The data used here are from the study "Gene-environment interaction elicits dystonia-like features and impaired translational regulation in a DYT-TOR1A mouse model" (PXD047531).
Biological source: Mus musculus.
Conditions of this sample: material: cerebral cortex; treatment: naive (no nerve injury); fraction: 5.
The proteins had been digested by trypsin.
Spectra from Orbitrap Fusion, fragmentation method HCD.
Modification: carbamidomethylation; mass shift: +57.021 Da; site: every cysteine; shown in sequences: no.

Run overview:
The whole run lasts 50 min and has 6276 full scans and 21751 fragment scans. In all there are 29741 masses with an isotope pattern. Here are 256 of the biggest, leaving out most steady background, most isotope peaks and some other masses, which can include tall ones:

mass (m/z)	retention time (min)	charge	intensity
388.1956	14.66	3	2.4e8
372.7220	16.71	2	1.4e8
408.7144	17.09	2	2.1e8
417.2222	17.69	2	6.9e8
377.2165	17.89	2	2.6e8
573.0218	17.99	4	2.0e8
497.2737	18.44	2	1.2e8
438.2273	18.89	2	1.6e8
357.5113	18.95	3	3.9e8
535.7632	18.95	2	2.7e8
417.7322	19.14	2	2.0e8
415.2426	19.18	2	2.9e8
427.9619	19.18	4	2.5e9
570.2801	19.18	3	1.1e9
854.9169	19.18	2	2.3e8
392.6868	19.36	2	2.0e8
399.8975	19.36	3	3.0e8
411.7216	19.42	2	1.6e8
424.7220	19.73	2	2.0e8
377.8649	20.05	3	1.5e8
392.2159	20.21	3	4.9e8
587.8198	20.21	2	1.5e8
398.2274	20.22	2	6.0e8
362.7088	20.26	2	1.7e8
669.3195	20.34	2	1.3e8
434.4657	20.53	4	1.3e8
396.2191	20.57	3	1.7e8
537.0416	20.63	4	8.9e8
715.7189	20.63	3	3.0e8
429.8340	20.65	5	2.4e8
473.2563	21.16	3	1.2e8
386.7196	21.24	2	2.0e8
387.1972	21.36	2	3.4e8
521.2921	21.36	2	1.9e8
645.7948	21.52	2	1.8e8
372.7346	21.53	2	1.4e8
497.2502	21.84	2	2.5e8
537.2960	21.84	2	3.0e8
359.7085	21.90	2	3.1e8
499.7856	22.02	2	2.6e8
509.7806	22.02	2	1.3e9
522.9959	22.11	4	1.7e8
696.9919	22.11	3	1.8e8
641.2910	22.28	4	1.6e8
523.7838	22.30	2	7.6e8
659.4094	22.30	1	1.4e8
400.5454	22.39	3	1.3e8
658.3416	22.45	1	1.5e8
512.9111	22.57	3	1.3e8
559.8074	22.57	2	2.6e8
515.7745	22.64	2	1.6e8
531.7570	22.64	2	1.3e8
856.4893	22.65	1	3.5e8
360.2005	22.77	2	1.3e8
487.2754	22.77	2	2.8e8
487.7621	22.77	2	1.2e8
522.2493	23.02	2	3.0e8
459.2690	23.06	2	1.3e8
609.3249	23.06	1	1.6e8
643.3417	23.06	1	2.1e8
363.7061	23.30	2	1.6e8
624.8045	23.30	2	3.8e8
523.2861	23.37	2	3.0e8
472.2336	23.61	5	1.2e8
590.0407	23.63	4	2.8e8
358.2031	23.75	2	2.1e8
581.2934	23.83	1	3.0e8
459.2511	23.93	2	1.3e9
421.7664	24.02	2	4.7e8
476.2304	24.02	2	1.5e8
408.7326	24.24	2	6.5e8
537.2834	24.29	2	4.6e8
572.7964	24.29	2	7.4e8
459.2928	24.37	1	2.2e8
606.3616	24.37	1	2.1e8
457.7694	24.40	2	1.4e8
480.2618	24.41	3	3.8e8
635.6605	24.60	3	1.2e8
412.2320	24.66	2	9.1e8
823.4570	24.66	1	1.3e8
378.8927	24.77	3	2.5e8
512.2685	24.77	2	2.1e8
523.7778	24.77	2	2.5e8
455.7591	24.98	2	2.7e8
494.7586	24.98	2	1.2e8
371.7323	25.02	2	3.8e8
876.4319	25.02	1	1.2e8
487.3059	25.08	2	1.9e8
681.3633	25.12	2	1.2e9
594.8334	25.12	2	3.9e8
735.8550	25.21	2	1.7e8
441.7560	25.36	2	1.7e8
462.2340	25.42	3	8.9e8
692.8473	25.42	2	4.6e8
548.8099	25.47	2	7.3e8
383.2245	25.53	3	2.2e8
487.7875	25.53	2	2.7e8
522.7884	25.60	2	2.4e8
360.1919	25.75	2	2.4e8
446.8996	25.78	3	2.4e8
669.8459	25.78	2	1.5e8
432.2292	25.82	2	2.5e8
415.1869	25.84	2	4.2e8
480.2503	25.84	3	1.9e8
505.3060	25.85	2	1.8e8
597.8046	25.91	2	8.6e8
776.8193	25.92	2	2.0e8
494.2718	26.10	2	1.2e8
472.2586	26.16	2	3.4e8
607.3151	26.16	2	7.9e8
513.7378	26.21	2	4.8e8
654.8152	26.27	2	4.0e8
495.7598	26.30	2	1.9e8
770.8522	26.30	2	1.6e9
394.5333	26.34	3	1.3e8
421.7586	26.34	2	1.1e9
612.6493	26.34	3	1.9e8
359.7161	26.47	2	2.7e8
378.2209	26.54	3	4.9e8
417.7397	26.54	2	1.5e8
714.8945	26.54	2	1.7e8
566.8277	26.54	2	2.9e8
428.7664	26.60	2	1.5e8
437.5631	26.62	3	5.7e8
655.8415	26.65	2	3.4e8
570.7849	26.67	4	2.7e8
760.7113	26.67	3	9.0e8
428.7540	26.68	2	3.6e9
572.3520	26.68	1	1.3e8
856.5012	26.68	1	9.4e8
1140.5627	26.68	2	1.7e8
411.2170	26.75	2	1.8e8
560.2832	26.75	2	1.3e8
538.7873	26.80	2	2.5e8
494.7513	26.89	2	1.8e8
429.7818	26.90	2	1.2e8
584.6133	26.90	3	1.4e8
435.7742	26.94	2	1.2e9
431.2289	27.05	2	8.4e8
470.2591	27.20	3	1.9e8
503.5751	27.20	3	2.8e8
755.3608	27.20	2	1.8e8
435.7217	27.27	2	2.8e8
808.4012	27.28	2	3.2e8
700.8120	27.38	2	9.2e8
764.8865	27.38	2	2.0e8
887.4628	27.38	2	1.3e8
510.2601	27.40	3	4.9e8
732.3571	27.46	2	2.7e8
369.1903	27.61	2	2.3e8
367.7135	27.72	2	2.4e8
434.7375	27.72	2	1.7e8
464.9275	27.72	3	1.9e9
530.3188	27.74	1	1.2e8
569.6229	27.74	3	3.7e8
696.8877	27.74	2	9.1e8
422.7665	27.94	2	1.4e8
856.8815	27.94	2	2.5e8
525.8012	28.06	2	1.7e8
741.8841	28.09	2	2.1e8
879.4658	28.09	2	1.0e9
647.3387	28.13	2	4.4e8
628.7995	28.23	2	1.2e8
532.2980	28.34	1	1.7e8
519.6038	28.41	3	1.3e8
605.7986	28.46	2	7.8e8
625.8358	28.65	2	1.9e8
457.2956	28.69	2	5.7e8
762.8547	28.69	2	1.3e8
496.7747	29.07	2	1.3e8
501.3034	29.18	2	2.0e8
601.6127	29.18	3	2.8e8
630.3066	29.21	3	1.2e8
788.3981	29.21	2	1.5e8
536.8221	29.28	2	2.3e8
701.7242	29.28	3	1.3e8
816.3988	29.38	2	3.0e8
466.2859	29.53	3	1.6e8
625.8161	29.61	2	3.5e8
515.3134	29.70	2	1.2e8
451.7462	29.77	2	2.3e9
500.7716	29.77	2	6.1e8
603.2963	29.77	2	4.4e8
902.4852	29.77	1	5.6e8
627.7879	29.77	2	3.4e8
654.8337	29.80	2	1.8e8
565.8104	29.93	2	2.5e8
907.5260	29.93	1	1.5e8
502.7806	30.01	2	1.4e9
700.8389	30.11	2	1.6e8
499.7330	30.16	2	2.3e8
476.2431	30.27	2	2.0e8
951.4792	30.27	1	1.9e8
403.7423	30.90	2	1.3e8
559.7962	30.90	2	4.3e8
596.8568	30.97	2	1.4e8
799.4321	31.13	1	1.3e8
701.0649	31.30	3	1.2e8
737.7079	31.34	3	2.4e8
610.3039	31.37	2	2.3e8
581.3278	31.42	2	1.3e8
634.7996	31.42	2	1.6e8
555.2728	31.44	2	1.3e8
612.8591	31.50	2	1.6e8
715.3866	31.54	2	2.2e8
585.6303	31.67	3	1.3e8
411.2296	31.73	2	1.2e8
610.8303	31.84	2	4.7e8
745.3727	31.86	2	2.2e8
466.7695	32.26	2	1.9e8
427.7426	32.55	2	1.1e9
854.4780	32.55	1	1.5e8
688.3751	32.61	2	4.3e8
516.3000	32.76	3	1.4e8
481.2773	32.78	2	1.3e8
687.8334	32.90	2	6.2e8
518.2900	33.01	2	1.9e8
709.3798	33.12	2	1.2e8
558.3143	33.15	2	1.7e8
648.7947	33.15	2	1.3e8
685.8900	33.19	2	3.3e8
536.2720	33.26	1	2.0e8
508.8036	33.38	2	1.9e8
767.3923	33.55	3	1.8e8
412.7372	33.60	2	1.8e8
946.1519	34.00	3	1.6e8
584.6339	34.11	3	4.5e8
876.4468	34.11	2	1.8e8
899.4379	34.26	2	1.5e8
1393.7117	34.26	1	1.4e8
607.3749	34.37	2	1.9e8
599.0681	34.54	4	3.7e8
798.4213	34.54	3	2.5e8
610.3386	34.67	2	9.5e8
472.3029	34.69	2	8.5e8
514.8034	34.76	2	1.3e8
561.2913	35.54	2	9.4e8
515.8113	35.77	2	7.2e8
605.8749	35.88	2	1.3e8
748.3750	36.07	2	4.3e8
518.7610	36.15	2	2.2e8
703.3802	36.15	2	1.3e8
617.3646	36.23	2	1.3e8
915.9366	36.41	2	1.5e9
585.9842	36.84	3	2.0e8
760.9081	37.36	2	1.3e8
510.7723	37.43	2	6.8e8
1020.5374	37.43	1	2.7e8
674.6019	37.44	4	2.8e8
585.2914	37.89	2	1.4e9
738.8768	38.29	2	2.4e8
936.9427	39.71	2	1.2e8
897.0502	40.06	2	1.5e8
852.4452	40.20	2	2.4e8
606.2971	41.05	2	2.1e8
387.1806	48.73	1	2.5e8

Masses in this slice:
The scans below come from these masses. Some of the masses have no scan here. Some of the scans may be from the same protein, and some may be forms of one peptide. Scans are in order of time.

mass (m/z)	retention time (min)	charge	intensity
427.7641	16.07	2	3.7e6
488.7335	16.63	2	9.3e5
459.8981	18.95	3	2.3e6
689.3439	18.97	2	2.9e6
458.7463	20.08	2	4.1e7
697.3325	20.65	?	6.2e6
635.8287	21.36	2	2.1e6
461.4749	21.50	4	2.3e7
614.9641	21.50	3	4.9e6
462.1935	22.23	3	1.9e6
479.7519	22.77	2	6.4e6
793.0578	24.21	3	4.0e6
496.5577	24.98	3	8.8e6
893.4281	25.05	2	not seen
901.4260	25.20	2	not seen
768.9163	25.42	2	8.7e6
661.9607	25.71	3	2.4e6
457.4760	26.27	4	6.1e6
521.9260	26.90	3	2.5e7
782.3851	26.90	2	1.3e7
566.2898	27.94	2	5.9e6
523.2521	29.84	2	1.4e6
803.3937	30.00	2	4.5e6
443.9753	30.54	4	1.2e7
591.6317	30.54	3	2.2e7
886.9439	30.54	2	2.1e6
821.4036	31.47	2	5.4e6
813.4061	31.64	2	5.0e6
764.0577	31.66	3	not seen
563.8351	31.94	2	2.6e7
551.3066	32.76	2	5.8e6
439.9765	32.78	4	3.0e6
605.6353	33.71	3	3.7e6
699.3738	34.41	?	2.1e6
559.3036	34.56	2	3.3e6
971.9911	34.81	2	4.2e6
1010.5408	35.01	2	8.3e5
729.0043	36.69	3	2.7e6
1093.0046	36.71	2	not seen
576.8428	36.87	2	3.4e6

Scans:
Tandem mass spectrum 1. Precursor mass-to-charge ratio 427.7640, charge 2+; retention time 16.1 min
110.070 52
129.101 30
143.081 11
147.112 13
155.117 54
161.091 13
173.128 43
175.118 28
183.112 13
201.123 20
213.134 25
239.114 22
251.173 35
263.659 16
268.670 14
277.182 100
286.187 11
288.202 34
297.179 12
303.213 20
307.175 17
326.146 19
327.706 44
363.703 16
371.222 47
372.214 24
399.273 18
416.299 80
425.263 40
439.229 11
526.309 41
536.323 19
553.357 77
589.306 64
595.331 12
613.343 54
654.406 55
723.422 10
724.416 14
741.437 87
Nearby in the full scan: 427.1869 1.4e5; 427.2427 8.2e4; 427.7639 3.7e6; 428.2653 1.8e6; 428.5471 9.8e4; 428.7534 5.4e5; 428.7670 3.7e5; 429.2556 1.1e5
Peak labels: 147.11: y1 +K; 303.21: y2 +R; 416.30: y3 +L; 553.36: y4 +H; 277.18: y4 2+; 654.41: y5 +T; 327.71: y5 2+; 741.44: y6 +S; 371.22: y6 2+; 201.12: b2 +LS; 439.23: b4 +TH; 129.10: y1-H2O; 286.19: y2-NH3; 399.27: y3-NH3; 268.67: y4-NH3 2+; 723.42: y6-H2O; 724.42: y6-NH3; 183.11: b2-H2O; 173.13: a2; 239.11: int. TH; 326.15: int. STH; 110.07: immonium H
Possible sequences:
- LSTHLRK | 0.99

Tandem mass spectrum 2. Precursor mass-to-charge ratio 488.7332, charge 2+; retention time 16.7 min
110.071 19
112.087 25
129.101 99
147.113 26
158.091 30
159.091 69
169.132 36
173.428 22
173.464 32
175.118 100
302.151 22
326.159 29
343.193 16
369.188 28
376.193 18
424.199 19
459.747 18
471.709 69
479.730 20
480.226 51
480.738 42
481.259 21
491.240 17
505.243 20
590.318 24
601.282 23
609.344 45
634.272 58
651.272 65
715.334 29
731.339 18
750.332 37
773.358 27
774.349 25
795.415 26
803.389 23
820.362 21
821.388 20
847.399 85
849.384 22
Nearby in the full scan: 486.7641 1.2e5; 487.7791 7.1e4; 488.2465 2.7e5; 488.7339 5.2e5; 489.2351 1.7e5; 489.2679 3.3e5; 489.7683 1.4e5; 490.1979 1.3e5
Peak labels: 175.12: y1 +R; 376.19: y3 +NS; 505.24: y4 +E; 634.27: y5 +E; 343.19: b2 +WR; 601.28: b4 +EE; 158.09: y1-NH3; 773.36: y6-NH3; 326.16: b2-NH3; 479.73: p-H2O 2+; 480.23: p-NH3 2+; 112.09: immonium R-NH3; 159.09: immonium W
Possible sequences:
- WREENSR | 0.90

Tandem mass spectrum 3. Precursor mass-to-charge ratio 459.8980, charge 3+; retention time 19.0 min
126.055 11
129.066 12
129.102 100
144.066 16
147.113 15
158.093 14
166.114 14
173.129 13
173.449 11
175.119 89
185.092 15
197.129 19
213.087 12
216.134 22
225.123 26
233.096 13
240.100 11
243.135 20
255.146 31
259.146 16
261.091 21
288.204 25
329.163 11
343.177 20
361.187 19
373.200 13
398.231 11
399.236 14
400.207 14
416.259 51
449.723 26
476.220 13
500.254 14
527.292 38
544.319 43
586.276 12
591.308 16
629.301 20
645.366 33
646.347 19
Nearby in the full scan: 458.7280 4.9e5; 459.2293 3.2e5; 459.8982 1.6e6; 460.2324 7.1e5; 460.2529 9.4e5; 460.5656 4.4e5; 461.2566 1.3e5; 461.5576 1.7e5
Peak labels: 175.12: y1 +R; 288.20: y2 +I; 416.26: y3 +Q; 544.32: y4 +Q; 645.37: y5 +T; 216.13: b2 +SK; 476.22: b4 +ME; 158.09: y1-NH3; 399.24: y3-NH3; 527.29: y4-NH3; 329.16: b3-H2O
Possible sequences:
- SKMEEQTQQIR | 0.99

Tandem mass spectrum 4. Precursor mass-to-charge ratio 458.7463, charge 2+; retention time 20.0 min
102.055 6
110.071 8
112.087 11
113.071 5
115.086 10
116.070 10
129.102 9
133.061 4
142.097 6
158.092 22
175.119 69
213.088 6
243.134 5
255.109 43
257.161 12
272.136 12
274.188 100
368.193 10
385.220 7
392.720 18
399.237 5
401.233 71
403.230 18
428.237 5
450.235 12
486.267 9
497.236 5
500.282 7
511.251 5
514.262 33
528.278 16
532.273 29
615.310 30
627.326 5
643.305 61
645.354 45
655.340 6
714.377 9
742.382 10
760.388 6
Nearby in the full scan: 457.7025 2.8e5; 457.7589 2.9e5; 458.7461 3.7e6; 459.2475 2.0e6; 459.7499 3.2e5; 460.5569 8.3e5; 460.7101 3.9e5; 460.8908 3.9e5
Peak labels: 175.12: y1 +R; 274.19: y2 +V; 403.23: y3 +E; 532.27: y4 +E; 645.35: y5 +L; 401.23: y6 2+ +R; 272.14: b2 +DR; 385.22: b3 +L; 514.26: b4 +E; 643.31: b5 +E; 158.09: y1-NH3; 257.16: y2-NH3; 392.72: y6-NH3 2+; 255.11: b2-NH3; 368.19: b3-NH3; 497.24: b4-NH3; 486.27: a4; 615.31: a5; 450.24: p-NH3 2+; 243.13: int. LE; 399.24: int. RLE; 528.28: int. RLEE; 102.06: immonium E; 112.09: immonium R-NH3
Possible sequences:
- DRLEEVR | 0.99

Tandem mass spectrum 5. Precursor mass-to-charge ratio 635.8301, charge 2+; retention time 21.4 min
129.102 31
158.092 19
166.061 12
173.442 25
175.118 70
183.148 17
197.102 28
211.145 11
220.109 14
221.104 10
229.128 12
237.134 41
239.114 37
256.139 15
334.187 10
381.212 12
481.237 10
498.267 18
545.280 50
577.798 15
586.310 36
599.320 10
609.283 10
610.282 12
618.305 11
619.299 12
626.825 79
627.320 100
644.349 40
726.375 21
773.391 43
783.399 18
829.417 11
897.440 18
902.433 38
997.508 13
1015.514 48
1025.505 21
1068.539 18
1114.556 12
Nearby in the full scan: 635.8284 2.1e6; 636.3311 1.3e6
Peak labels: 175.12: y1 +R; 545.28: y5; 644.35: y6 +V; 773.39: y7 +E; 902.43: y8 +E; 1015.51: y9 +L; 586.31: y10 2+ +R; 256.14: b2 +[Acetyl]-GR; 498.27: b4 +LE; 627.32: b5 +E; 726.38: b6 +V; 783.40: b7 +G; 897.44: b8 +N; 1025.51: b9 +Q; 158.09: y1-NH3; 229.13: y2-NH3; 997.51: y9-H2O; 577.80: y10-NH3 2+; 239.11: b2-NH3; 481.24: b4-NH3; 610.28: b5-NH3; 626.83: p-H2O 2+
Possible sequences:
- [Acetyl]-GRLEEVGNQAR | 0.90

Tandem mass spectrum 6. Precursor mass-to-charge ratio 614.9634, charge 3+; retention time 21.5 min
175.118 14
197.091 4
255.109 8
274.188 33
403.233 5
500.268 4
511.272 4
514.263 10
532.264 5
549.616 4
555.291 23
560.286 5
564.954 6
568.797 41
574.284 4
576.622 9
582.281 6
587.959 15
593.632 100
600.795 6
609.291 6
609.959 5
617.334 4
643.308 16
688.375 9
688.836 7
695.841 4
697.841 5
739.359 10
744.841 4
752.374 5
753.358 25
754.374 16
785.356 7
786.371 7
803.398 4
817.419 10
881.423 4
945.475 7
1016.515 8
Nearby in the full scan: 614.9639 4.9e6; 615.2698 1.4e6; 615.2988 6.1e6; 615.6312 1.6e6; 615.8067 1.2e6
Against scan 4, this peptide measures about 926.39 Da heavier. Shared peaks include scan 4's b4, b5, y1, y2, y3 and y4.
Peak labels: 175.12: y1 +R; 274.19: y2 +V; 403.23: y3 +E; 532.26: y4 +E; 600.80: y9 2+; 786.37: y12 2+ +LEE; 576.62: y13 3+ +R; 514.26: b4; 643.31: b5 +E; 785.36: b12 2+; 752.37: y6-CH4SO; 568.80: y9-CH4SO 2+; 255.11: b2-NH3; 574.28: b9-NH3 2+; 593.63: p-CH4SO 3+; 609.29: p-NH3 3+
Possible sequences:
- DRLEEVREHM[Oxidation]EEVR | 0.99

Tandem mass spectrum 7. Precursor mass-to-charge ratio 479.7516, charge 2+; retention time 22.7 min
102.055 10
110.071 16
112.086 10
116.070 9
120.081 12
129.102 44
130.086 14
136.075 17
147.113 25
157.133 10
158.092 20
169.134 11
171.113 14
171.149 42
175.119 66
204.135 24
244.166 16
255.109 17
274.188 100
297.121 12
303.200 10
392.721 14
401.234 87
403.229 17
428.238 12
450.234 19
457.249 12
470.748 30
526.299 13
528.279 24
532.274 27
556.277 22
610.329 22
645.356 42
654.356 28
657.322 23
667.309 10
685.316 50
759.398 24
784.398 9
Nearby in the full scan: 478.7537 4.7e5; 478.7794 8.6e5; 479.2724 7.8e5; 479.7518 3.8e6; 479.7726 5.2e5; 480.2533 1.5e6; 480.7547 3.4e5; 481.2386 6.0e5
Against scan 4, this peptide measures about 42.01 Da heavier. Shared peaks include scan 4's y1, y2, y3, y4, y5 and y6 2+. Shifted by that mass: that scan's b4 to 556.28, b5 to 685.32.
Peak labels: 175.12: y1 +R; 274.19: y2 +V; 403.23: y3 +E; 532.27: y4 +E; 645.36: y5 +L; 401.23: y6 2+ +R; 556.28: b4; 685.32: b5 +E; 784.40: b6 +V; 158.09: y1-NH3; 392.72: y6-NH3 2+; 297.12: b2-NH3; 667.31: b5-H2O; 528.28: a4; 657.32: a5; 470.75: p-H2O 2+; 102.06: immonium E; 112.09: immonium R-NH3
Possible sequences:
- [Acetyl]-DRLEEVR | 0.85

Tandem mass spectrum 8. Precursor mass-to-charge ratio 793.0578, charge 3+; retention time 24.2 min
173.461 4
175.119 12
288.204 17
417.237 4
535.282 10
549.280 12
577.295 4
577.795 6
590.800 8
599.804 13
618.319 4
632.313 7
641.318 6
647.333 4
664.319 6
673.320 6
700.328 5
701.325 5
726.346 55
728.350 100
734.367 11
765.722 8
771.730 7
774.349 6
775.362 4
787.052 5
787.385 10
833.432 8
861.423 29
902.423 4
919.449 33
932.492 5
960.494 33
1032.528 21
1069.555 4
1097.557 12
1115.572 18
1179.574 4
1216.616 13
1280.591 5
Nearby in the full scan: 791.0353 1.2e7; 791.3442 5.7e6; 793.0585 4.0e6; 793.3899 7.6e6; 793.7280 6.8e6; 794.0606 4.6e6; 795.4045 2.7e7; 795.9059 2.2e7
Peak labels: 175.12: y1 +R; 288.20: y2 +I; 647.33: y5 +TEE; 734.37: y6 +S; 919.45: y8 +GQ; 1032.53: y9 +L; 1179.57: y10 +M[Oxidation]; 861.42: b7; 960.49: b8 +V; 1097.56: b9 +H; 549.28: b9 2+; 599.80: b10 2+ +T; 673.32: b11 2+ +M[Oxidation]; 902.42: y8-NH3; 1115.57: y10-CH4SO; 1216.62: y11-CH4SO; 700.33: y12-H2O 2+; 590.80: b10-H2O 2+; 664.32: b11-H2O 2+; 833.43: a7; 932.49: a8; 1069.56: a9; 771.73: p-CH4SO 3+; 787.05: p-H2O 3+; 787.39: p-NH3 3+
Possible sequences:
- LGQYRNEVHTM[Oxidation]LGQSTEEIR | 0.99

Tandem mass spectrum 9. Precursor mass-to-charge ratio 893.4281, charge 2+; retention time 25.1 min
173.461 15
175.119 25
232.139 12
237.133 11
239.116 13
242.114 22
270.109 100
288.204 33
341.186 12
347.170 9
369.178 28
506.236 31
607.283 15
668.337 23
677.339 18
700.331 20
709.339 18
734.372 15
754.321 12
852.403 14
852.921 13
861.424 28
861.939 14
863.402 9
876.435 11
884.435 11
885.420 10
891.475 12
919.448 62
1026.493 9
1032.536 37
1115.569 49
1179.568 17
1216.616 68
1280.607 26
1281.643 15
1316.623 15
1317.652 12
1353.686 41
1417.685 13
Relative to scan 8, this peptide measures about 591.31 Da lighter. The peaks in common include scan 8's y1, y2, y6, y8, y9 and y10. Moved by the same mass: scan 8's b7 to 270.11 (b2 here), b8 to 369.18 (b3 here), b9 to 506.24 (b4 here).
Peak labels: 175.12: y1 +R; 288.20: y2 +I; 734.37: y6; 919.45: y8 +GQ; 1032.54: y9 +L; 1179.57: y10 +M[Oxidation]; 1280.61: y11 +T; 1417.69: y12 +H; 709.34: y12 2+; 270.11: b2 +[Delta:H(2)C(2)]-NE; 369.18: b3 +V; 506.24: b4 +H; 607.28: b5 +T; 754.32: b6 +M[Oxidation]; 1115.57: y10-CH4SO; 1216.62: y11-CH4SO; 1353.69: y12-CH4SO; 677.34: y12-CH4SO 2+; 700.33: y12-H2O 2+; 242.11: a2; 341.19: a3; 861.42: p-CH4SO 2+; 237.13: int. VH; 239.12: int. HT
Possible sequences:
- [Delta:H(2)C(2)]-NEVHTM[Oxidation]LGQSTEEIR | 0.85

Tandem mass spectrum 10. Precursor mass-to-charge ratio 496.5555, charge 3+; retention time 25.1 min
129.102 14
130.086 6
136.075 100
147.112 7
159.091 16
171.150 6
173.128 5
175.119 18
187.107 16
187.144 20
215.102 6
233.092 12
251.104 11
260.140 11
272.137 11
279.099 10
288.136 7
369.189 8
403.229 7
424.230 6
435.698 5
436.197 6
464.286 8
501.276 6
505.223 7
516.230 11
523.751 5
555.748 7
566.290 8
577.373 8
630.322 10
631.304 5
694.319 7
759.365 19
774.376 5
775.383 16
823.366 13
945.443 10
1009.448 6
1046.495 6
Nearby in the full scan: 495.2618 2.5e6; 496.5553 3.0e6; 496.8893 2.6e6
Peak labels: 147.11: y1 +K; 694.32: y5; 823.37: y6 +E; 1009.45: y7 +W; 505.22: y7 2+; 555.75: y8 2+ +T; 279.10: b2 +YD; 129.10: y1-H2O; 130.09: y1-NH3; 501.28: y4-CH4SO; 630.32: y5-CH4SO; 759.37: y6-CH4SO; 945.44: y7-CH4SO; 1046.50: y8-CH4SO; 523.75: y8-CH4SO 2+; 251.10: a2; 187.11: int. DV-CO; 215.10: int. DV; 260.14: int. TW-CO; 272.14: int. RD; 288.14: int. TW; 136.08: immonium Y; 159.09: immonium W
Possible sequences:
- YDVTWEEM[Oxidation]RDK | 0.99

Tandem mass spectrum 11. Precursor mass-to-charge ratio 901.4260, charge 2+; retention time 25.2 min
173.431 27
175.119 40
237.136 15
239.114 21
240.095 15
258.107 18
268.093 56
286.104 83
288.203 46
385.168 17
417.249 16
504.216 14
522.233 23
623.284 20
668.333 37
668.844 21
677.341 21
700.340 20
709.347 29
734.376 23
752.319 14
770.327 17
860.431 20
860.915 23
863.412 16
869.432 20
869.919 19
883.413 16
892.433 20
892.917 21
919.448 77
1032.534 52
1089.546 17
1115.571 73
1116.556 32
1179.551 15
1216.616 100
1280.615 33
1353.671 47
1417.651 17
Relative to scan 9, the neutral mass is about 16.00 Da heavier. The peaks in common include scan 9's y1, y2, y6, y8, y9, y10, y11 and y12 2+. Shifted by that mass: that scan's b2 to 286.10, b3 to 385.17, b4 to 522.23, b5 to 623.28, b6 to 770.33.
Peak labels: 175.12: y1 +R; 288.20: y2 +I; 417.25: y3 +E; 734.38: y6 +STE; 919.45: y8 +GQ; 1032.53: y9 +L; 1179.55: y10 +M[Oxidation]; 1280.62: y11 +T; 1417.65: y12 +H; 709.35: y12 2+; 286.10: b2 +[Acetyl]-NE; 385.17: b3 +V; 522.23: b4 +H; 623.28: b5 +T; 770.33: b6 +M[Oxidation]; 883.41: b7 +L; 1115.57: y10-CH4SO; 1216.62: y11-CH4SO; 1353.67: y12-CH4SO; 677.34: y12-CH4SO 2+; 700.34: y12-H2O 2+; 268.09: b2-H2O; 504.22: b4-H2O; 258.11: a2; 869.43: p-CH4SO 2+; 892.43: p-H2O 2+; 892.92: p-NH3 2+; 237.14: int. VH; 239.11: int. HT
Possible sequences:
- [Acetyl]-NEVHTM[Oxidation]LGQSTEEIR | 0.85

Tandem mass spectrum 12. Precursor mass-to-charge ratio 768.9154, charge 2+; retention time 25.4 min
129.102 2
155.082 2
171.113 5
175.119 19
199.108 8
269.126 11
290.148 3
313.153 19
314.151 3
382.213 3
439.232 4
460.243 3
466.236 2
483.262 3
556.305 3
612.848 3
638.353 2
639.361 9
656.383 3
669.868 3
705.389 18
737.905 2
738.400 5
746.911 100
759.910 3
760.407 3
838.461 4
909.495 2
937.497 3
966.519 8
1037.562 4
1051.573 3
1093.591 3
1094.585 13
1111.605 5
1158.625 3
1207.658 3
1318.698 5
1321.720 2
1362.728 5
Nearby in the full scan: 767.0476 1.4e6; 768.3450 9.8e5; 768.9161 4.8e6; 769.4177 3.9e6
Peak labels: 175.12: y1 +R; 290.15: y2 +D; 656.38: y5 +PLR; 1111.61: y11; 556.31: y11 2+; 612.85: y12 2+ +L; 669.87: y13 2+ +N; 705.39: y14 2+ +A; 199.11: b2 +[Delta:H(2)C(2)]-TA; 313.15: b3 +N; 483.26: b5 +LG; 1362.73: b14; 639.36: y5-NH3; 838.46: y7-NH3; 909.50: y8-NH3; 966.52: y9-NH3; 1037.56: y10-NH3; 1093.59: y11-H2O; 1094.59: y11-NH3; 1207.66: y12-NH3; 1321.72: y13-NH3; 466.24: b5-NH3; 171.11: a2; 759.91: p-H2O 2+; 760.41: p-NH3 2+
Possible sequences:
- [Delta:H(2)C(2)]-TANLGAGAAQPLRDR | 0.85

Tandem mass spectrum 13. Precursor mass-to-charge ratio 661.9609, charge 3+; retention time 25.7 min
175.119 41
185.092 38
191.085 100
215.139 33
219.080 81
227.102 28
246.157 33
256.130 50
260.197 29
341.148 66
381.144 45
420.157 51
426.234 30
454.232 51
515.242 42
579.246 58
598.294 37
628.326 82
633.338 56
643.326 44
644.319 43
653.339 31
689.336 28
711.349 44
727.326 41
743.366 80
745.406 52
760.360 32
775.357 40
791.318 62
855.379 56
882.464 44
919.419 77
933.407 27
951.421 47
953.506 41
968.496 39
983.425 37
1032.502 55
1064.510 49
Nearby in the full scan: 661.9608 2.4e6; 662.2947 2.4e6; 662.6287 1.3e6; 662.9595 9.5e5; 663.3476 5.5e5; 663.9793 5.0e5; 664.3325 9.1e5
Peak labels: no ion series assigned
Possible sequences: unassigned

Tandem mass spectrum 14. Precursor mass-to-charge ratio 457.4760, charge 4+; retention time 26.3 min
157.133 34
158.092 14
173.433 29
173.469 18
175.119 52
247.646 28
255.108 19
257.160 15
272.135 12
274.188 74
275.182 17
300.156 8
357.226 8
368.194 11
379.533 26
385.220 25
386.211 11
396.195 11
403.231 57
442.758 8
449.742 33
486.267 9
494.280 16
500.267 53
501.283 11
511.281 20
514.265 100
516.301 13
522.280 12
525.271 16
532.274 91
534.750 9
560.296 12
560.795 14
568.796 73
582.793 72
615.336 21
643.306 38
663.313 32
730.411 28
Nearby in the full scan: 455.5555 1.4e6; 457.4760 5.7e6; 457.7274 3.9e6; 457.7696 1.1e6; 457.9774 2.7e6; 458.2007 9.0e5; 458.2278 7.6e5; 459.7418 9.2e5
Against scan 6, the neutral mass is about 15.99 Da lighter. Recurring here: scan 6's b4, b5, y1, y2, y3 and y4.
Peak labels: 175.12: y1 +R; 274.19: y2 +V; 403.23: y3 +E; 532.27: y4 +E; 663.31: y5 +M; 272.14: b2 +DR; 385.22: b3 +L; 514.27: b4 +E; 643.31: b5 +E; 449.74: b7 2+ +VR; 582.79: b9 2+ +EH; 158.09: y1-NH3; 257.16: y2-NH3; 534.75: y8-NH3 2+; 255.11: b2-NH3; 368.19: b3-NH3; 357.23: a3; 486.27: a4; 522.28: int. VREH
Possible sequences:
- DRLEEVREHMEEVR | 0.99

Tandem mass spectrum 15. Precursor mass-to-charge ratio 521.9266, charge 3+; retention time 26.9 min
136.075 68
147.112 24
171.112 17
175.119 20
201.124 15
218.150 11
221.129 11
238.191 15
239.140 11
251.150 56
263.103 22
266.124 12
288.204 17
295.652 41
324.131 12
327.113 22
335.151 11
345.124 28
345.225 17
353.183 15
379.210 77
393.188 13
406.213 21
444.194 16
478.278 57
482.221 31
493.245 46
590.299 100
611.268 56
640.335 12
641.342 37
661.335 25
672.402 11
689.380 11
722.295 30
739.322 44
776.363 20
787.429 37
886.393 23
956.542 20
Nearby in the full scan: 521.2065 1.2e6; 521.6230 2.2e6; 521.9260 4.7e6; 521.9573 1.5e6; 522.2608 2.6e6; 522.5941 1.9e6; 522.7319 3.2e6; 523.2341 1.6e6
Peak labels: 147.11: y1 +K; 406.21: y3 +CV; 493.25: y4 +S; 590.30: y5 +P; 295.65: y5 2+; 661.34: y6 +A; 776.36: y7 +D; 251.15: b2 +LH; 379.21: b3 +Q; 478.28: b4 +V; 641.34: b5 +Y; 263.10: int. FD; 266.12: int. HQ; 327.11: int. PSC-H2O; 345.12: int. PSC; 444.19: int. PSCV; 136.08: immonium Y
Possible sequences:
- LHQVYFDAPSCVK | 0.99

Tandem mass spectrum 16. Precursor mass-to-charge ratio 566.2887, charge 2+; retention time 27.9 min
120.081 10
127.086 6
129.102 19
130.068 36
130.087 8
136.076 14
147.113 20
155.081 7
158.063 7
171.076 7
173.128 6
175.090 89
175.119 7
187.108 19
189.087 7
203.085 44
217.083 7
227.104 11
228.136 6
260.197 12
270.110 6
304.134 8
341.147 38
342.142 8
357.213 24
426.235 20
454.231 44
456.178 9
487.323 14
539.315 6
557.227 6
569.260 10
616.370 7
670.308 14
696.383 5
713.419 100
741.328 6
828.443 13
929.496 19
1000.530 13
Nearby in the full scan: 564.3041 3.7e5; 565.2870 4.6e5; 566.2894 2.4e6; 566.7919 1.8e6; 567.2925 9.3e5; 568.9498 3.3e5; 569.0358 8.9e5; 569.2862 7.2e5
Peak labels: 147.11: y1 +K; 260.20: y2 +I; 487.32: y4 +NI; 616.37: y5 +E; 713.42: y6 +P; 357.21: y6 2+; 828.44: y7 +D; 929.50: y8 +T; 1000.53: y9 +A; 203.09: b2 +MA; 304.13: b3 +T; 129.10: y1-H2O; 130.09: y1-NH3; 175.09: a2; 189.09: int. TD-CO; 217.08: int. TD; 227.10: int. PE; 228.14: int. NI; 341.15: int. PEN; 454.23: int. PENI
Possible sequences:
- MATDPENIIK | 0.99

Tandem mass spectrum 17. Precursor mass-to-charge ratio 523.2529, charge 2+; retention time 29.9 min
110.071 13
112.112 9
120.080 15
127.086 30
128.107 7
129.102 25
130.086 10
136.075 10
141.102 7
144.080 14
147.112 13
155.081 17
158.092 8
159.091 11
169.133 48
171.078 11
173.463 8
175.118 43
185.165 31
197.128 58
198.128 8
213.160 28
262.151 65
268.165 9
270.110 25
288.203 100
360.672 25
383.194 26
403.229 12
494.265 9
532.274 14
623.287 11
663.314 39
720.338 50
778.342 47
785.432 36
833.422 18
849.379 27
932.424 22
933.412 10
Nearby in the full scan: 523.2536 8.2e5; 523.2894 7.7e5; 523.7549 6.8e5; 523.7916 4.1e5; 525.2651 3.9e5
Peak labels: 175.12: y1 +R; 288.20: y2 +L; 403.23: y3 +D; 532.27: y4 +E; 663.31: y5 +M; 778.34: y6 +D; 849.38: y7 +A; 197.13: b2 +[Delta:H(2)C(2)]-LG; 268.17: b3 +A; 383.19: b4 +D; 158.09: y1-NH3; 112.11: a1; 169.13: a2
Possible sequences:
- [Delta:H(2)C(2)]-LGADMEDLR | 0.80

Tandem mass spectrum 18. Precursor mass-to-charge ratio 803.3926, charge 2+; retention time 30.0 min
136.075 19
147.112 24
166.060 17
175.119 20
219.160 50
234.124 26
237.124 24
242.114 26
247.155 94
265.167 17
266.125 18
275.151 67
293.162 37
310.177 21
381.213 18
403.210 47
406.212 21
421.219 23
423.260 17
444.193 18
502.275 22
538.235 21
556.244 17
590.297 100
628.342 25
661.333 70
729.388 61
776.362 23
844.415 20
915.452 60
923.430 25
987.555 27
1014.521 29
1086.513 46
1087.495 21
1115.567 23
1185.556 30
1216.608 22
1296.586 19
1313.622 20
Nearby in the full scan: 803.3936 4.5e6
Relative to scan 15, the neutral mass is about 42.01 Da heavier. Shared peaks include scan 15's y1, y3, y5, y6 and y7. Moved by the same mass: that scan's b2 to 293.16, b3 to 421.22.
Peak labels: 147.11: y1 +K; 406.21: y3 +CV; 590.30: y5 +PS; 661.33: y6 +A; 776.36: y7 +D; 923.43: y8 +F; 1185.56: y10 +VY; 1313.62: y11 +Q; 293.16: b2 +[Acetyl]-LH; 421.22: b3 +Q; 1296.59: y11-NH3; 275.15: b2-H2O; 403.21: b3-H2O; 502.28: b4-H2O; 265.17: a2; 266.13: int. HQ; 444.19: int. PSCV; 136.08: immonium Y
Possible sequences:
- [Acetyl]-LHQVYFDAPSCVK | 0.55

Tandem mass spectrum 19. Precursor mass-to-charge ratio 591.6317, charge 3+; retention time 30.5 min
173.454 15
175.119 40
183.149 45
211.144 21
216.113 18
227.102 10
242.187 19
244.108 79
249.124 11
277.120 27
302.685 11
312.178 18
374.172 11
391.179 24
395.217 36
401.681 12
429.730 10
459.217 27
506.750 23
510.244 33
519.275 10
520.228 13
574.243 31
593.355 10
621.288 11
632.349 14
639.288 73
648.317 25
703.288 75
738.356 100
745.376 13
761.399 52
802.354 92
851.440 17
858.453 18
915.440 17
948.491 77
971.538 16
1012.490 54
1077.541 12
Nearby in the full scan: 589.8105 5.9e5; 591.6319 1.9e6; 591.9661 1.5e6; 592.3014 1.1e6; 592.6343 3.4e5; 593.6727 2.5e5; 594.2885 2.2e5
Peak labels: 175.12: y1 +R; 312.18: y2 +H; 459.22: y3 +M[Oxidation]; 574.24: y4 +D; 703.29: y5 +E; 802.35: y6 +V; 401.68: y6 2+; 915.44: y7 +I; 1012.49: y8 +P; 506.75: y8 2+; 242.19: b2 +LK; 632.35: b5 +GWF; 761.40: b6 +E; 858.45: b7 +P; 429.73: b7 2+; 971.54: b8 +I; 395.22: y3-CH4SO; 510.24: y4-CH4SO; 639.29: y5-CH4SO; 738.36: y6-CH4SO; 851.44: y7-CH4SO; 948.49: y8-CH4SO; 1077.54: y9-CH4SO; 183.15: int. PI-CO; 211.14: int. PI; 216.11: int. GW-CO; 227.10: int. EP; 244.11: int. GW; 249.12: int. FE-CO; 277.12: int. FE; 374.17: int. FEP; 391.18: int. GWF; 519.28: int. KGWF
Possible sequences:
- LKGWFEPIVEDM[Oxidation]HR | 0.99

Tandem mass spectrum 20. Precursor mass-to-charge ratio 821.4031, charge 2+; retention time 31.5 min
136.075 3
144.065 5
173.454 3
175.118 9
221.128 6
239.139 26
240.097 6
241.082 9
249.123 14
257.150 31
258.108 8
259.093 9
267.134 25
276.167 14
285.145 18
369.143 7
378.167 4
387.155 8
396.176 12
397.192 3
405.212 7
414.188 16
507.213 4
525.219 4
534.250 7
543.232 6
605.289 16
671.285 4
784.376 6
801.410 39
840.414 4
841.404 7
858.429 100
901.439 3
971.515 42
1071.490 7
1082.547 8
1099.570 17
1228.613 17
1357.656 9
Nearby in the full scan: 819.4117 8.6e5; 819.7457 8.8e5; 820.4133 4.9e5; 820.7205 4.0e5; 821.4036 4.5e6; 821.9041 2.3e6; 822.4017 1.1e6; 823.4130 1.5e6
Peak labels: 175.12: y1 +R; 276.17: y2 +T; 405.21: y3 +E; 534.25: y4 +E; 605.29: y5 +A; 801.41: y7 +PV; 858.43: y8 +G; 971.52: y9 +L; 1099.57: y10 +Q; 1228.61: y11 +E; 1357.66: y12 +E; 285.15: b2 +[Acetyl]-EL; 414.19: b3 +E; 543.23: b4 +E; 671.29: b5 +Q; 784.38: b6 +L; 841.40: b7 +G; 840.41: y8-H2O; 1082.55: y10-NH3; 267.13: b2-H2O; 396.18: b3-H2O; 525.22: b4-H2O; 144.07: a1; 257.15: a2; 240.10: int. EQ-H2O; 241.08: int. EE-H2O; 258.11: int. EQ; 259.09: int. EE
Possible sequences:
- [Acetyl]-ELEEQLGPVAEETR | 0.60

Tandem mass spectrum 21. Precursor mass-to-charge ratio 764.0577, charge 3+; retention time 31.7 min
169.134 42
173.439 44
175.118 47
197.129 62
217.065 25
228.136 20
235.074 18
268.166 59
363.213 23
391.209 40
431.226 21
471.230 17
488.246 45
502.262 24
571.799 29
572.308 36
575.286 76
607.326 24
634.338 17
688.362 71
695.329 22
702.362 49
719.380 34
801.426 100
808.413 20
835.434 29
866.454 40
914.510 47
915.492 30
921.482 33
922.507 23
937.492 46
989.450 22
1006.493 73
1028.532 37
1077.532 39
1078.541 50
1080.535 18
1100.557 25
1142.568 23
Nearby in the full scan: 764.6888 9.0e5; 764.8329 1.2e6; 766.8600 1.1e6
Peak labels: 175.12: y1 +R; 488.25: y4 +PSE; 575.29: y5 +S; 688.36: y6 +I; 835.43: y7 +F; 1006.49: y9 +GN; 1077.53: y10 +A; 197.13: b2 +[Delta:H(2)C(2)]-VA; 391.21: b4 +GH; 702.36: b7 +PDV; 801.43: b8 +V; 914.51: b9 +I; 571.80: b11 2+ +NN; 607.33: b12 2+ +A; 169.13: a2; 363.21: a4; 228.14: int. IN; 1078.54: y10 13C
Possible sequences:
- [Delta:H(2)C(2)]-VAGHPDVVINNAAGNFISPSER | 0.85

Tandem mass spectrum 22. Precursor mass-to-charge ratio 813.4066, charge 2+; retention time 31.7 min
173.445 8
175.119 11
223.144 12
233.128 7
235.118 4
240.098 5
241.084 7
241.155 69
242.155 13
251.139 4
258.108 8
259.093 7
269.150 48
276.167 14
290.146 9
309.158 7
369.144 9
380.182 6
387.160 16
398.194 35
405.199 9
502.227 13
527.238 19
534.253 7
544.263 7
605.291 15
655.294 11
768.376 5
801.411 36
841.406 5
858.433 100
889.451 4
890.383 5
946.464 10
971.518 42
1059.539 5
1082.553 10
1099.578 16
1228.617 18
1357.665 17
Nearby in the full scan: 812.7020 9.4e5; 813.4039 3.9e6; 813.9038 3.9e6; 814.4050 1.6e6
Peak labels: 175.12: y1 +R; 276.17: y2 +T; 534.25: y4 +EE; 605.29: y5 +A; 801.41: y7 +PV; 858.43: y8 +G; 971.52: y9 +L; 1099.58: y10 +Q; 1228.62: y11 +E; 1357.67: y12 +E; 269.15: b2 +[Delta:H(2)C(2)]-EL; 398.19: b3 +E; 527.24: b4 +E; 655.29: b5 +Q; 768.38: b6 +L; 841.41: y8-NH3; 1082.55: y10-NH3; 251.14: b2-H2O; 380.18: b3-H2O; 241.16: a2; 240.10: int. EQ-H2O; 241.08: int. EE-H2O; 258.11: int. EQ; 259.09: int. EE
Possible sequences:
- [Delta:H(2)C(2)]-ELEEQLGPVAEETR | 0.85

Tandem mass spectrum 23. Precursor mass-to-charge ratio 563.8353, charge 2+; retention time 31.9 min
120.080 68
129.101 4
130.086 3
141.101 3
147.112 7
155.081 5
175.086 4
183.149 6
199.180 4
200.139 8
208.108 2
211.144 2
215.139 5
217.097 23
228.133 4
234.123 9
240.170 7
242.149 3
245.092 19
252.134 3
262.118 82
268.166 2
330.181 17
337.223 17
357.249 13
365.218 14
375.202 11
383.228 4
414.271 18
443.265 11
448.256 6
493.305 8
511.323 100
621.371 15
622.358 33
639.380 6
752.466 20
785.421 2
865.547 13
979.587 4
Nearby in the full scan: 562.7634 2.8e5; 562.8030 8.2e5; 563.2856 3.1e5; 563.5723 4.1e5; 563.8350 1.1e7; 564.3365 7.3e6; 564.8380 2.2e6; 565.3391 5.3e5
Peak labels: 147.11: y1 +K; 357.25: y3 +PI; 414.27: y4 +G; 511.32: y5 +P; 639.38: y6 +Q; 752.47: y7 +I; 865.55: y8 +I; 979.59: y9 +N; 262.12: b2 +FN; 375.20: b3 +I; 129.10: y1-H2O; 130.09: y1-NH3; 622.36: y6-NH3; 245.09: b2-NH3; 234.12: a2; 155.08: int. PG; 183.15: int. PI-CO; 200.14: int. NI-CO; 211.14: int. PI; 228.13: int. NI; 242.15: int. IQ; 252.13: int. PGP; 268.17: int. GPI; 365.22: int. PGPI; 120.08: immonium F
Possible sequences:
- FNIIQPGPIK | 0.99

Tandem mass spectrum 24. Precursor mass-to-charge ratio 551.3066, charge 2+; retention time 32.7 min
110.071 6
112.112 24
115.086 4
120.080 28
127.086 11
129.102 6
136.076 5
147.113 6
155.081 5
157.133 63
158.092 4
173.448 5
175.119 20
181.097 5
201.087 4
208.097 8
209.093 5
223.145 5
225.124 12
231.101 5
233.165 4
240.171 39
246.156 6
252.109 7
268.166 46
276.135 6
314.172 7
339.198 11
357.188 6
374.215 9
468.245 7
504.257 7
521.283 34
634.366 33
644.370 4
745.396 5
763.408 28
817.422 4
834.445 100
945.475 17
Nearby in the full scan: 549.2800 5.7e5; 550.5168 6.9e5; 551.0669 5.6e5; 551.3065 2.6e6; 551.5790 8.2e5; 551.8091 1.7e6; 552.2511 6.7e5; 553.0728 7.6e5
Peak labels: 175.12: y1 +R; 246.16: y2 +A; 374.22: y3 +Q; 521.28: y4 +F; 634.37: y5 +I; 763.41: y6 +E; 834.45: y7 +A; 268.17: b2 +[Delta:H(2)C(2)]-LQ; 468.25: b4 +AE; 158.09: y1-NH3; 357.19: y3-NH3; 504.26: y4-NH3; 745.40: y6-H2O; 817.42: y7-NH3; 945.48: y8-NH3; 112.11: a1; 240.17: a2; 201.09: int. AE; 276.14: int. FQ; 314.17: int. AEI; 120.08: immonium F
Possible sequences:
- [Delta:H(2)C(2)]-LQAEIFQAR | 0.90

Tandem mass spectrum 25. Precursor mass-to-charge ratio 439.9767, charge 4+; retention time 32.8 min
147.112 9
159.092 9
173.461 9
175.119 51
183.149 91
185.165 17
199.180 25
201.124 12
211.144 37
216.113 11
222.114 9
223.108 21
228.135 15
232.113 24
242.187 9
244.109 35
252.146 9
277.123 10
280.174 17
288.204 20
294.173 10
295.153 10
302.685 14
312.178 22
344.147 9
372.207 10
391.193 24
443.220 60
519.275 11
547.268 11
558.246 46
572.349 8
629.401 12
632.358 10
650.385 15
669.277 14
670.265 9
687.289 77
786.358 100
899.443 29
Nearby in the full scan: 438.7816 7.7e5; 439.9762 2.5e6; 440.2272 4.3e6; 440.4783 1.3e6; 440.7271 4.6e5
Compared with scan 19, this peptide measures about 16.00 Da lighter. Shared peaks include scan 19's b2, b5, y1 and y2. Moved by the same mass: that scan's y3 to 443.22, y4 to 558.25, y5 to 687.29, y6 to 786.36, y7 to 899.44.
Peak labels: 175.12: y1 +R; 312.18: y2 +H; 443.22: y3 +M; 222.11: y3 2+; 558.25: y4 +D; 687.29: y5 +E; 344.15: y5 2+; 786.36: y6 +V; 899.44: y7 +I; 242.19: b2 +LK; 632.36: b5 +GWF; 295.15: y2-NH3; 669.28: y5-H2O; 670.27: y5-NH3; 183.15: int. PI-CO; 211.14: int. PI; 216.11: int. GW-CO; 244.11: int. GW; 372.21: int. KGW; 519.28: int. KGWF; 159.09: immonium W
Possible sequences:
- LKGWFEPIVEDMHR | 0.99

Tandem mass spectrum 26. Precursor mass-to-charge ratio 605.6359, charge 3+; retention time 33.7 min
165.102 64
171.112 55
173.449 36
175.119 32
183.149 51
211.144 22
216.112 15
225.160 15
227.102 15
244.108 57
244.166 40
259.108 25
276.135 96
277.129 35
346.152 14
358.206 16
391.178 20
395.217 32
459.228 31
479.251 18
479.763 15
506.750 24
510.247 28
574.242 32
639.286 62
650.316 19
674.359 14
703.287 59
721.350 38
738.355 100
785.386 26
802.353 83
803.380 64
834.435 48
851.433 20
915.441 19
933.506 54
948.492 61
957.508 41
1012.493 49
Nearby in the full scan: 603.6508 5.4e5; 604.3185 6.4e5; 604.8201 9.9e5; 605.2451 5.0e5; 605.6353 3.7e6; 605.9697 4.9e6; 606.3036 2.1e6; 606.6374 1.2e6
Against scan 19, this peptide measures about 42.01 Da heavier. Recurring here: scan 19's y1, y4, y5, y6, y7, y8 and y8 2+. Moved by the same mass: that scan's b5 to 674.36.
Peak labels: 175.12: y1 +R; 574.24: y4 +DM[Oxidation]H; 703.29: y5 +E; 802.35: y6 +V; 915.44: y7 +I; 1012.49: y8 +P; 506.75: y8 2+; 171.11: b3 2+ +[Acetyl]-LKG; 674.36: b5 +WF; 395.22: y3-CH4SO; 510.25: y4-CH4SO; 639.29: y5-CH4SO; 738.36: y6-CH4SO; 948.49: y8-CH4SO; 391.18: int. GWF
Possible sequences:
- [Acetyl]-LKGWFEPIVEDM[Oxidation]HR | 0.60
- LK[Acetyl]GWFEPIVEDM[Oxidation]HR | 0.40
These differ only in where the modification sits.
Apparently also in the isolation window: FQVLDFTNPK (2+), giving 244.17: y2; 276.14: b2; 721.35: y6; 834.44: y7; 851.43: b7; 933.51: y8

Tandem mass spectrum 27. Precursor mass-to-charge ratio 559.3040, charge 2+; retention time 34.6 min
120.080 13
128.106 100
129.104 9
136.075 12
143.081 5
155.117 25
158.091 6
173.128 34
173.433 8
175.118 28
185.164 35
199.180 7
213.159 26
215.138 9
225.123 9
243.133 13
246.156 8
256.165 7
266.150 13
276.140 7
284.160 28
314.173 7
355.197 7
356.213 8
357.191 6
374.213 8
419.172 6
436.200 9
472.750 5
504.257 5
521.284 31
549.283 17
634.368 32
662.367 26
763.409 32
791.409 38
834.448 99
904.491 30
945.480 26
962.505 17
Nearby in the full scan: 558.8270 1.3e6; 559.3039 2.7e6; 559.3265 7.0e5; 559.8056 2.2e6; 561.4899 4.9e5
Against scan 24, the neutral mass is about 15.99 Da heavier. The peaks in common include that scan's y1, y2, y3, y4, y5, y6 and y7. Shifted by that mass: scan 24's b2 to 284.16.
Peak labels: 175.12: y1 +R; 246.16: y2 +A; 374.21: y3 +Q; 521.28: y4 +F; 634.37: y5 +I; 763.41: y6 +E; 834.45: y7 +A; 962.51: y8 +Q; 284.16: b2 +[Acetyl]-LQ; 355.20: b3 +A; 158.09: y1-NH3; 357.19: y3-NH3; 504.26: y4-NH3; 945.48: y8-NH3; 472.75: y8-H2O 2+; 266.15: b2-H2O; 128.11: a1; 256.17: a2; 215.14: int. EI-CO; 225.12: int. EI-H2O; 243.13: int. EI; 314.17: int. AEI; 120.08: immonium F
Possible sequences:
- [Acetyl]-LQAEIFQAR | 0.90

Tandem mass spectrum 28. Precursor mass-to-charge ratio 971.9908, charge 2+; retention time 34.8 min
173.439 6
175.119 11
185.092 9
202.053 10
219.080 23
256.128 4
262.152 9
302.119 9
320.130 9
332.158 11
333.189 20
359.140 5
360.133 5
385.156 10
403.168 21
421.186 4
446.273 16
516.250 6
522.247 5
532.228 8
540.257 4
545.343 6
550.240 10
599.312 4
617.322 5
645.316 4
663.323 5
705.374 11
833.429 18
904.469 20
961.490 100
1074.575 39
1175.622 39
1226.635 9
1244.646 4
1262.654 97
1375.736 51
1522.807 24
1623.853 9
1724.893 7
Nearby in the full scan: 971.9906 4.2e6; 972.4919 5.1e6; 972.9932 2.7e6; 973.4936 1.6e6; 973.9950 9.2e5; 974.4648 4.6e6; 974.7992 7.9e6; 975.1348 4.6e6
Peak labels: 175.12: y1 +R; 262.15: y2 +S; 333.19: y3 +A; 446.27: y4 +I; 545.34: y5 +V; 705.37: y6 +C; 833.43: y7 +Q; 904.47: y8 +A; 961.49: y9 +G; 1074.58: y10 +L; 1175.62: y11 +T; 1262.65: y12 +S; 1375.74: y13 +L; 1522.81: y14 +F; 1623.85: y15 +T; 1724.89: y16 +T; 219.08: b2 +AM[Oxidation]; 320.13: b3 +T; 1244.65: y12-H2O; 256.13: b3-CH4SO; 302.12: b3-H2O; 403.17: b4-H2O; 550.24: b5-H2O; 663.32: b6-H2O; 360.13: int. AQC
Possible sequences:
- AM[Oxidation]TTFLSTLGAQCVIASR | 0.99

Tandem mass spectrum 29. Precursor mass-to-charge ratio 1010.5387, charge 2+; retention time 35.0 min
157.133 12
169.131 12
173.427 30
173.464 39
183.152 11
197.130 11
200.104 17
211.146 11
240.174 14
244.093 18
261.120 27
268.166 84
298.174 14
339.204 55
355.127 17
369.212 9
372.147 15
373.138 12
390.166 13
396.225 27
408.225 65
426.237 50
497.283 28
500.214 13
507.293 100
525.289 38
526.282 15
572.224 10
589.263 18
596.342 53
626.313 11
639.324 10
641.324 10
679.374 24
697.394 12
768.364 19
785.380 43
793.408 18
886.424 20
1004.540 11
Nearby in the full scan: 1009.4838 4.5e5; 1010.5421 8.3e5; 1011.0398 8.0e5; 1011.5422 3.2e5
Peak labels: 261.12: y2 +NQ; 390.17: y3 +E; 589.26: y5 +AQ; 785.38: y7 +PV; 886.42: y8 +T; 268.17: b2 +[Delta:H(2)C(2)]-IQ; 339.20: b3 +A; 426.24: b4 +S; 596.34: b6 +VA; 697.39: b7 +T; 244.09: y2-NH3; 372.15: y3-H2O; 373.14: y3-NH3; 500.21: y4-H2O; 572.22: y5-NH3; 768.36: y7-NH3; 408.23: b4-H2O; 507.29: b5-H2O; 679.37: b7-H2O; 1004.54: b10-NH3; 240.17: a2; 183.15: int. PI-CO; 197.13: int. PV; 200.10: int. QA; 211.15: int. PI; 369.21: int. TPVA; 396.23: int. PVAQ
Possible sequences:
- [Delta:H(2)C(2)]-IQASVATNPIITPVAQENQ | 0.90

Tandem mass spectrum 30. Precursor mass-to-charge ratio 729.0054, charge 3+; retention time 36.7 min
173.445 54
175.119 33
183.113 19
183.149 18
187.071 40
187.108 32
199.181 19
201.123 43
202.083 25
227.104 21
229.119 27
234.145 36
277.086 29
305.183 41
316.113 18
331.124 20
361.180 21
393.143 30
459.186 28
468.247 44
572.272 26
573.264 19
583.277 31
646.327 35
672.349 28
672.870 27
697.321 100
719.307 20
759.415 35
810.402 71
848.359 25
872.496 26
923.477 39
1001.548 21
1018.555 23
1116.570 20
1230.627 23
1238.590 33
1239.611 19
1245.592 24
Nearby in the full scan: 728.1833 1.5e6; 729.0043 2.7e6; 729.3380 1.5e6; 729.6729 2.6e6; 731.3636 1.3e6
Peak labels: 234.15: y2 +SK; 305.18: y3 +A; 468.25: y4 +Y; 583.28: y5 +D; 697.32: y6 +N; 810.40: y7 +I; 923.48: y8 +L; 1238.59: y11 +GEE; 202.08: b2 +NS; 331.12: b3 +E; 459.19: b4 +Q; 572.27: b5 +I; 719.31: b6 +M[Oxidation]; 848.36: b7 +E; 187.07: int. GE; 201.12: int. EV-CO; 229.12: int. EV; 277.09: int. M[Oxidation]E; 316.11: int. GEE; 393.14: int. NDY
Possible sequences:
- NSEQIM[Oxidation]EVGEELINDYASK | 0.99

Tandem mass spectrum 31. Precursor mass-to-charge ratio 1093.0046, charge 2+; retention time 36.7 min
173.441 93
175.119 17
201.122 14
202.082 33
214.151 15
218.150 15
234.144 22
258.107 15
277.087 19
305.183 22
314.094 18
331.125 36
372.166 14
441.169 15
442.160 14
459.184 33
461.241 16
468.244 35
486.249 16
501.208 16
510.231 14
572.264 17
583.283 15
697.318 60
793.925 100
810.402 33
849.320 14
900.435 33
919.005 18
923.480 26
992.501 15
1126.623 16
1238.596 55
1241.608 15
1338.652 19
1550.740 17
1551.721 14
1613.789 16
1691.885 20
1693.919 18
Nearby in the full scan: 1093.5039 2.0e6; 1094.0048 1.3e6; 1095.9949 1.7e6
The same neutral mass as scan 30, at another charge and at about the same time. The peaks in common include scan 30's y2, y3, y4, y5, y6, y7, y8 and y11.
Peak labels: 234.14: y2 +SK; 305.18: y3 +A; 468.24: y4 +Y; 583.28: y5 +D; 697.32: y6 +N; 810.40: y7 +I; 923.48: y8 +L; 1238.60: y11 +GEE; 202.08: b2 +NS; 331.13: b3 +E; 459.18: b4 +Q; 572.26: b5 +I; 314.09: b3-NH3; 441.17: b4-H2O; 442.16: b4-NH3; 258.11: int. EQ; 277.09: int. M[Oxidation]E
Possible sequences:
- NSEQIM[Oxidation]EVGEELINDYASK | 0.99

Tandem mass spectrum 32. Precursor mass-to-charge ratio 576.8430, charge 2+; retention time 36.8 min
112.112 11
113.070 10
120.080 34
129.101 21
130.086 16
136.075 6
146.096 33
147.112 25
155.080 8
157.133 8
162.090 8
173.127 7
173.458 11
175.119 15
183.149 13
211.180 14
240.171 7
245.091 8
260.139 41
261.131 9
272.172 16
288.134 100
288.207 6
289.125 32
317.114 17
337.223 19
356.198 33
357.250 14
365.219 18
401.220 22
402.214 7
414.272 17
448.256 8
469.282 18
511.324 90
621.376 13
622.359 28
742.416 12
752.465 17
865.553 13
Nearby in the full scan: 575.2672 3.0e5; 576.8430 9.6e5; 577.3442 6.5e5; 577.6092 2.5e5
Compared with scan 23, this peptide measures about 26.02 Da heavier. Shared peaks include that scan's y1, y3, y4, y5, y7 and y8. Moved by the same mass: that scan's b2 to 288.13, b3 to 401.22.
Peak labels: 147.11: y1 +K; 357.25: y3 +PI; 414.27: y4 +G; 511.32: y5 +P; 752.47: y7 +IQ; 865.55: y8 +I; 288.13: b2 +[Delta:H(2)C(2)]-FN; 401.22: b3 +I; 129.10: y1-H2O; 130.09: y1-NH3; 622.36: y6-NH3; 146.10: a1; 260.14: a2; 155.08: int. PG; 365.22: int. PGPI; 120.08: immonium F
Possible sequences:
- [Delta:H(2)C(2)]-FNIIQPGPIK | 0.85

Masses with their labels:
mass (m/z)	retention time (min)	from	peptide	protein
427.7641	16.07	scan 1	LSTHLRK	Apoe
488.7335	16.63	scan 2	WREENSR	Emc2
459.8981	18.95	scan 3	SKMEEQTQQIR	Apoe
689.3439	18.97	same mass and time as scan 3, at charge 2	SKMEEQTQQIR	Apoe
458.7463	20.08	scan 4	DRLEEVR	Apoe
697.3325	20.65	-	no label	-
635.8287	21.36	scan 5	[Acetyl]-GRLEEVGNQAR	Apoe
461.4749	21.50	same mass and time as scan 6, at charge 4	DRLEEVREHM[Oxidation]EEVR	Apoe
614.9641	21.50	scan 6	DRLEEVREHM[Oxidation]EEVR	Apoe
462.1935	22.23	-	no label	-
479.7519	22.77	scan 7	[Acetyl]-DRLEEVR	Apoe
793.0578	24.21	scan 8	LGQYRNEVHTM[Oxidation]LGQSTEEIR	Apoe
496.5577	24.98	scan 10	YDVTWEEM[Oxidation]RDK	Emc2
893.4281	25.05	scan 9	[Delta:H(2)C(2)]-NEVHTM[Oxidation]LGQSTEEIR	Apoe
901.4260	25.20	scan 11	[Acetyl]-NEVHTM[Oxidation]LGQSTEEIR	Apoe
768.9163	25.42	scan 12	[Delta:H(2)C(2)]-TANLGAGAAQPLRDR	Apoe
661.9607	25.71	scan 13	no label	-
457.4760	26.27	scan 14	DRLEEVREHMEEVR	Apoe
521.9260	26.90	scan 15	LHQVYFDAPSCVK	Syp
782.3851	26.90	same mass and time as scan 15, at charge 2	LHQVYFDAPSCVK	Syp
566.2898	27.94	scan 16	MATDPENIIK	Syp
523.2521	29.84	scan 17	[Delta:H(2)C(2)]-LGADMEDLR (uncertain)	Apoe, if the peptide is right
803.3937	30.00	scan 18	[Acetyl]-LHQVYFDAPSCVK (uncertain)	Syp, if the peptide is right
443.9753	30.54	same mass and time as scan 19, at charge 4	LKGWFEPIVEDM[Oxidation]HR	Apoe
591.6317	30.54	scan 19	LKGWFEPIVEDM[Oxidation]HR	Apoe
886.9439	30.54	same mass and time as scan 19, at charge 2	LKGWFEPIVEDM[Oxidation]HR	Apoe
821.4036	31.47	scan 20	[Acetyl]-ELEEQLGPVAEETR (uncertain)	Apoe, if the peptide is right
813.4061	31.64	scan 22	[Delta:H(2)C(2)]-ELEEQLGPVAEETR	Apoe
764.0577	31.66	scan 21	[Delta:H(2)C(2)]-VAGHPDVVINNAAGNFISPSER	Decr1
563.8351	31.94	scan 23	FNIIQPGPIK	Decr1
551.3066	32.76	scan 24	[Delta:H(2)C(2)]-LQAEIFQAR	Apoe
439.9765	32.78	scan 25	LKGWFEPIVEDMHR	Apoe
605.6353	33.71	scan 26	[Acetyl]-LKGWFEPIVEDM[Oxidation]HR (site uncertain)	Apoe
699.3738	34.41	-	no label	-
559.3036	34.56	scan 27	[Acetyl]-LQAEIFQAR	Apoe
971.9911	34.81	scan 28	AM[Oxidation]TTFLSTLGAQCVIASR	Decr1
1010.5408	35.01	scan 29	[Delta:H(2)C(2)]-IQASVATNPIITPVAQENQ	Apoe
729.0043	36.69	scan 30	NSEQIM[Oxidation]EVGEELINDYASK	Emc2
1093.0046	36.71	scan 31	NSEQIM[Oxidation]EVGEELINDYASK	Emc2
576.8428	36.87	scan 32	[Delta:H(2)C(2)]-FNIIQPGPIK	Decr1

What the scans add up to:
- Scans 1, 3, 4, 5, 6, 7, 8, 9, 11, 12, 14, 19, 22, 24, 25, 26, 27 and 29: 12 peptides of Apolipoprotein E (Apoe, P08226). These scans cover residues 87-100, 125-144, 147-153, 202-216, 226-284 and 293-311 of its 311 residues. Scans 17 and 20 may belong here too.
- Scans 2, 10, 30 and 31: 3 peptides of ER membrane protein complex subunit 2 (Emc2, Q9CRD2). These scans cover residues 8-18 and 22-47 of its 297 residues.
- Scans 15 and 16: 2 peptides of Synaptophysin (Syp, Q62277). These scans cover residues 77-89 and 170-179 of its 314 residues. Scan 18 may belong here too.
- Scans 21, 23, 28 and 32: 3 peptides of 2,4-dienoyl-CoA reductase [(3E)-enoyl-CoA-producing], mitochondrial (Decr1, Q9CQ62). These scans cover residues 74-91, 134-155 and 235-244 of its 335 residues.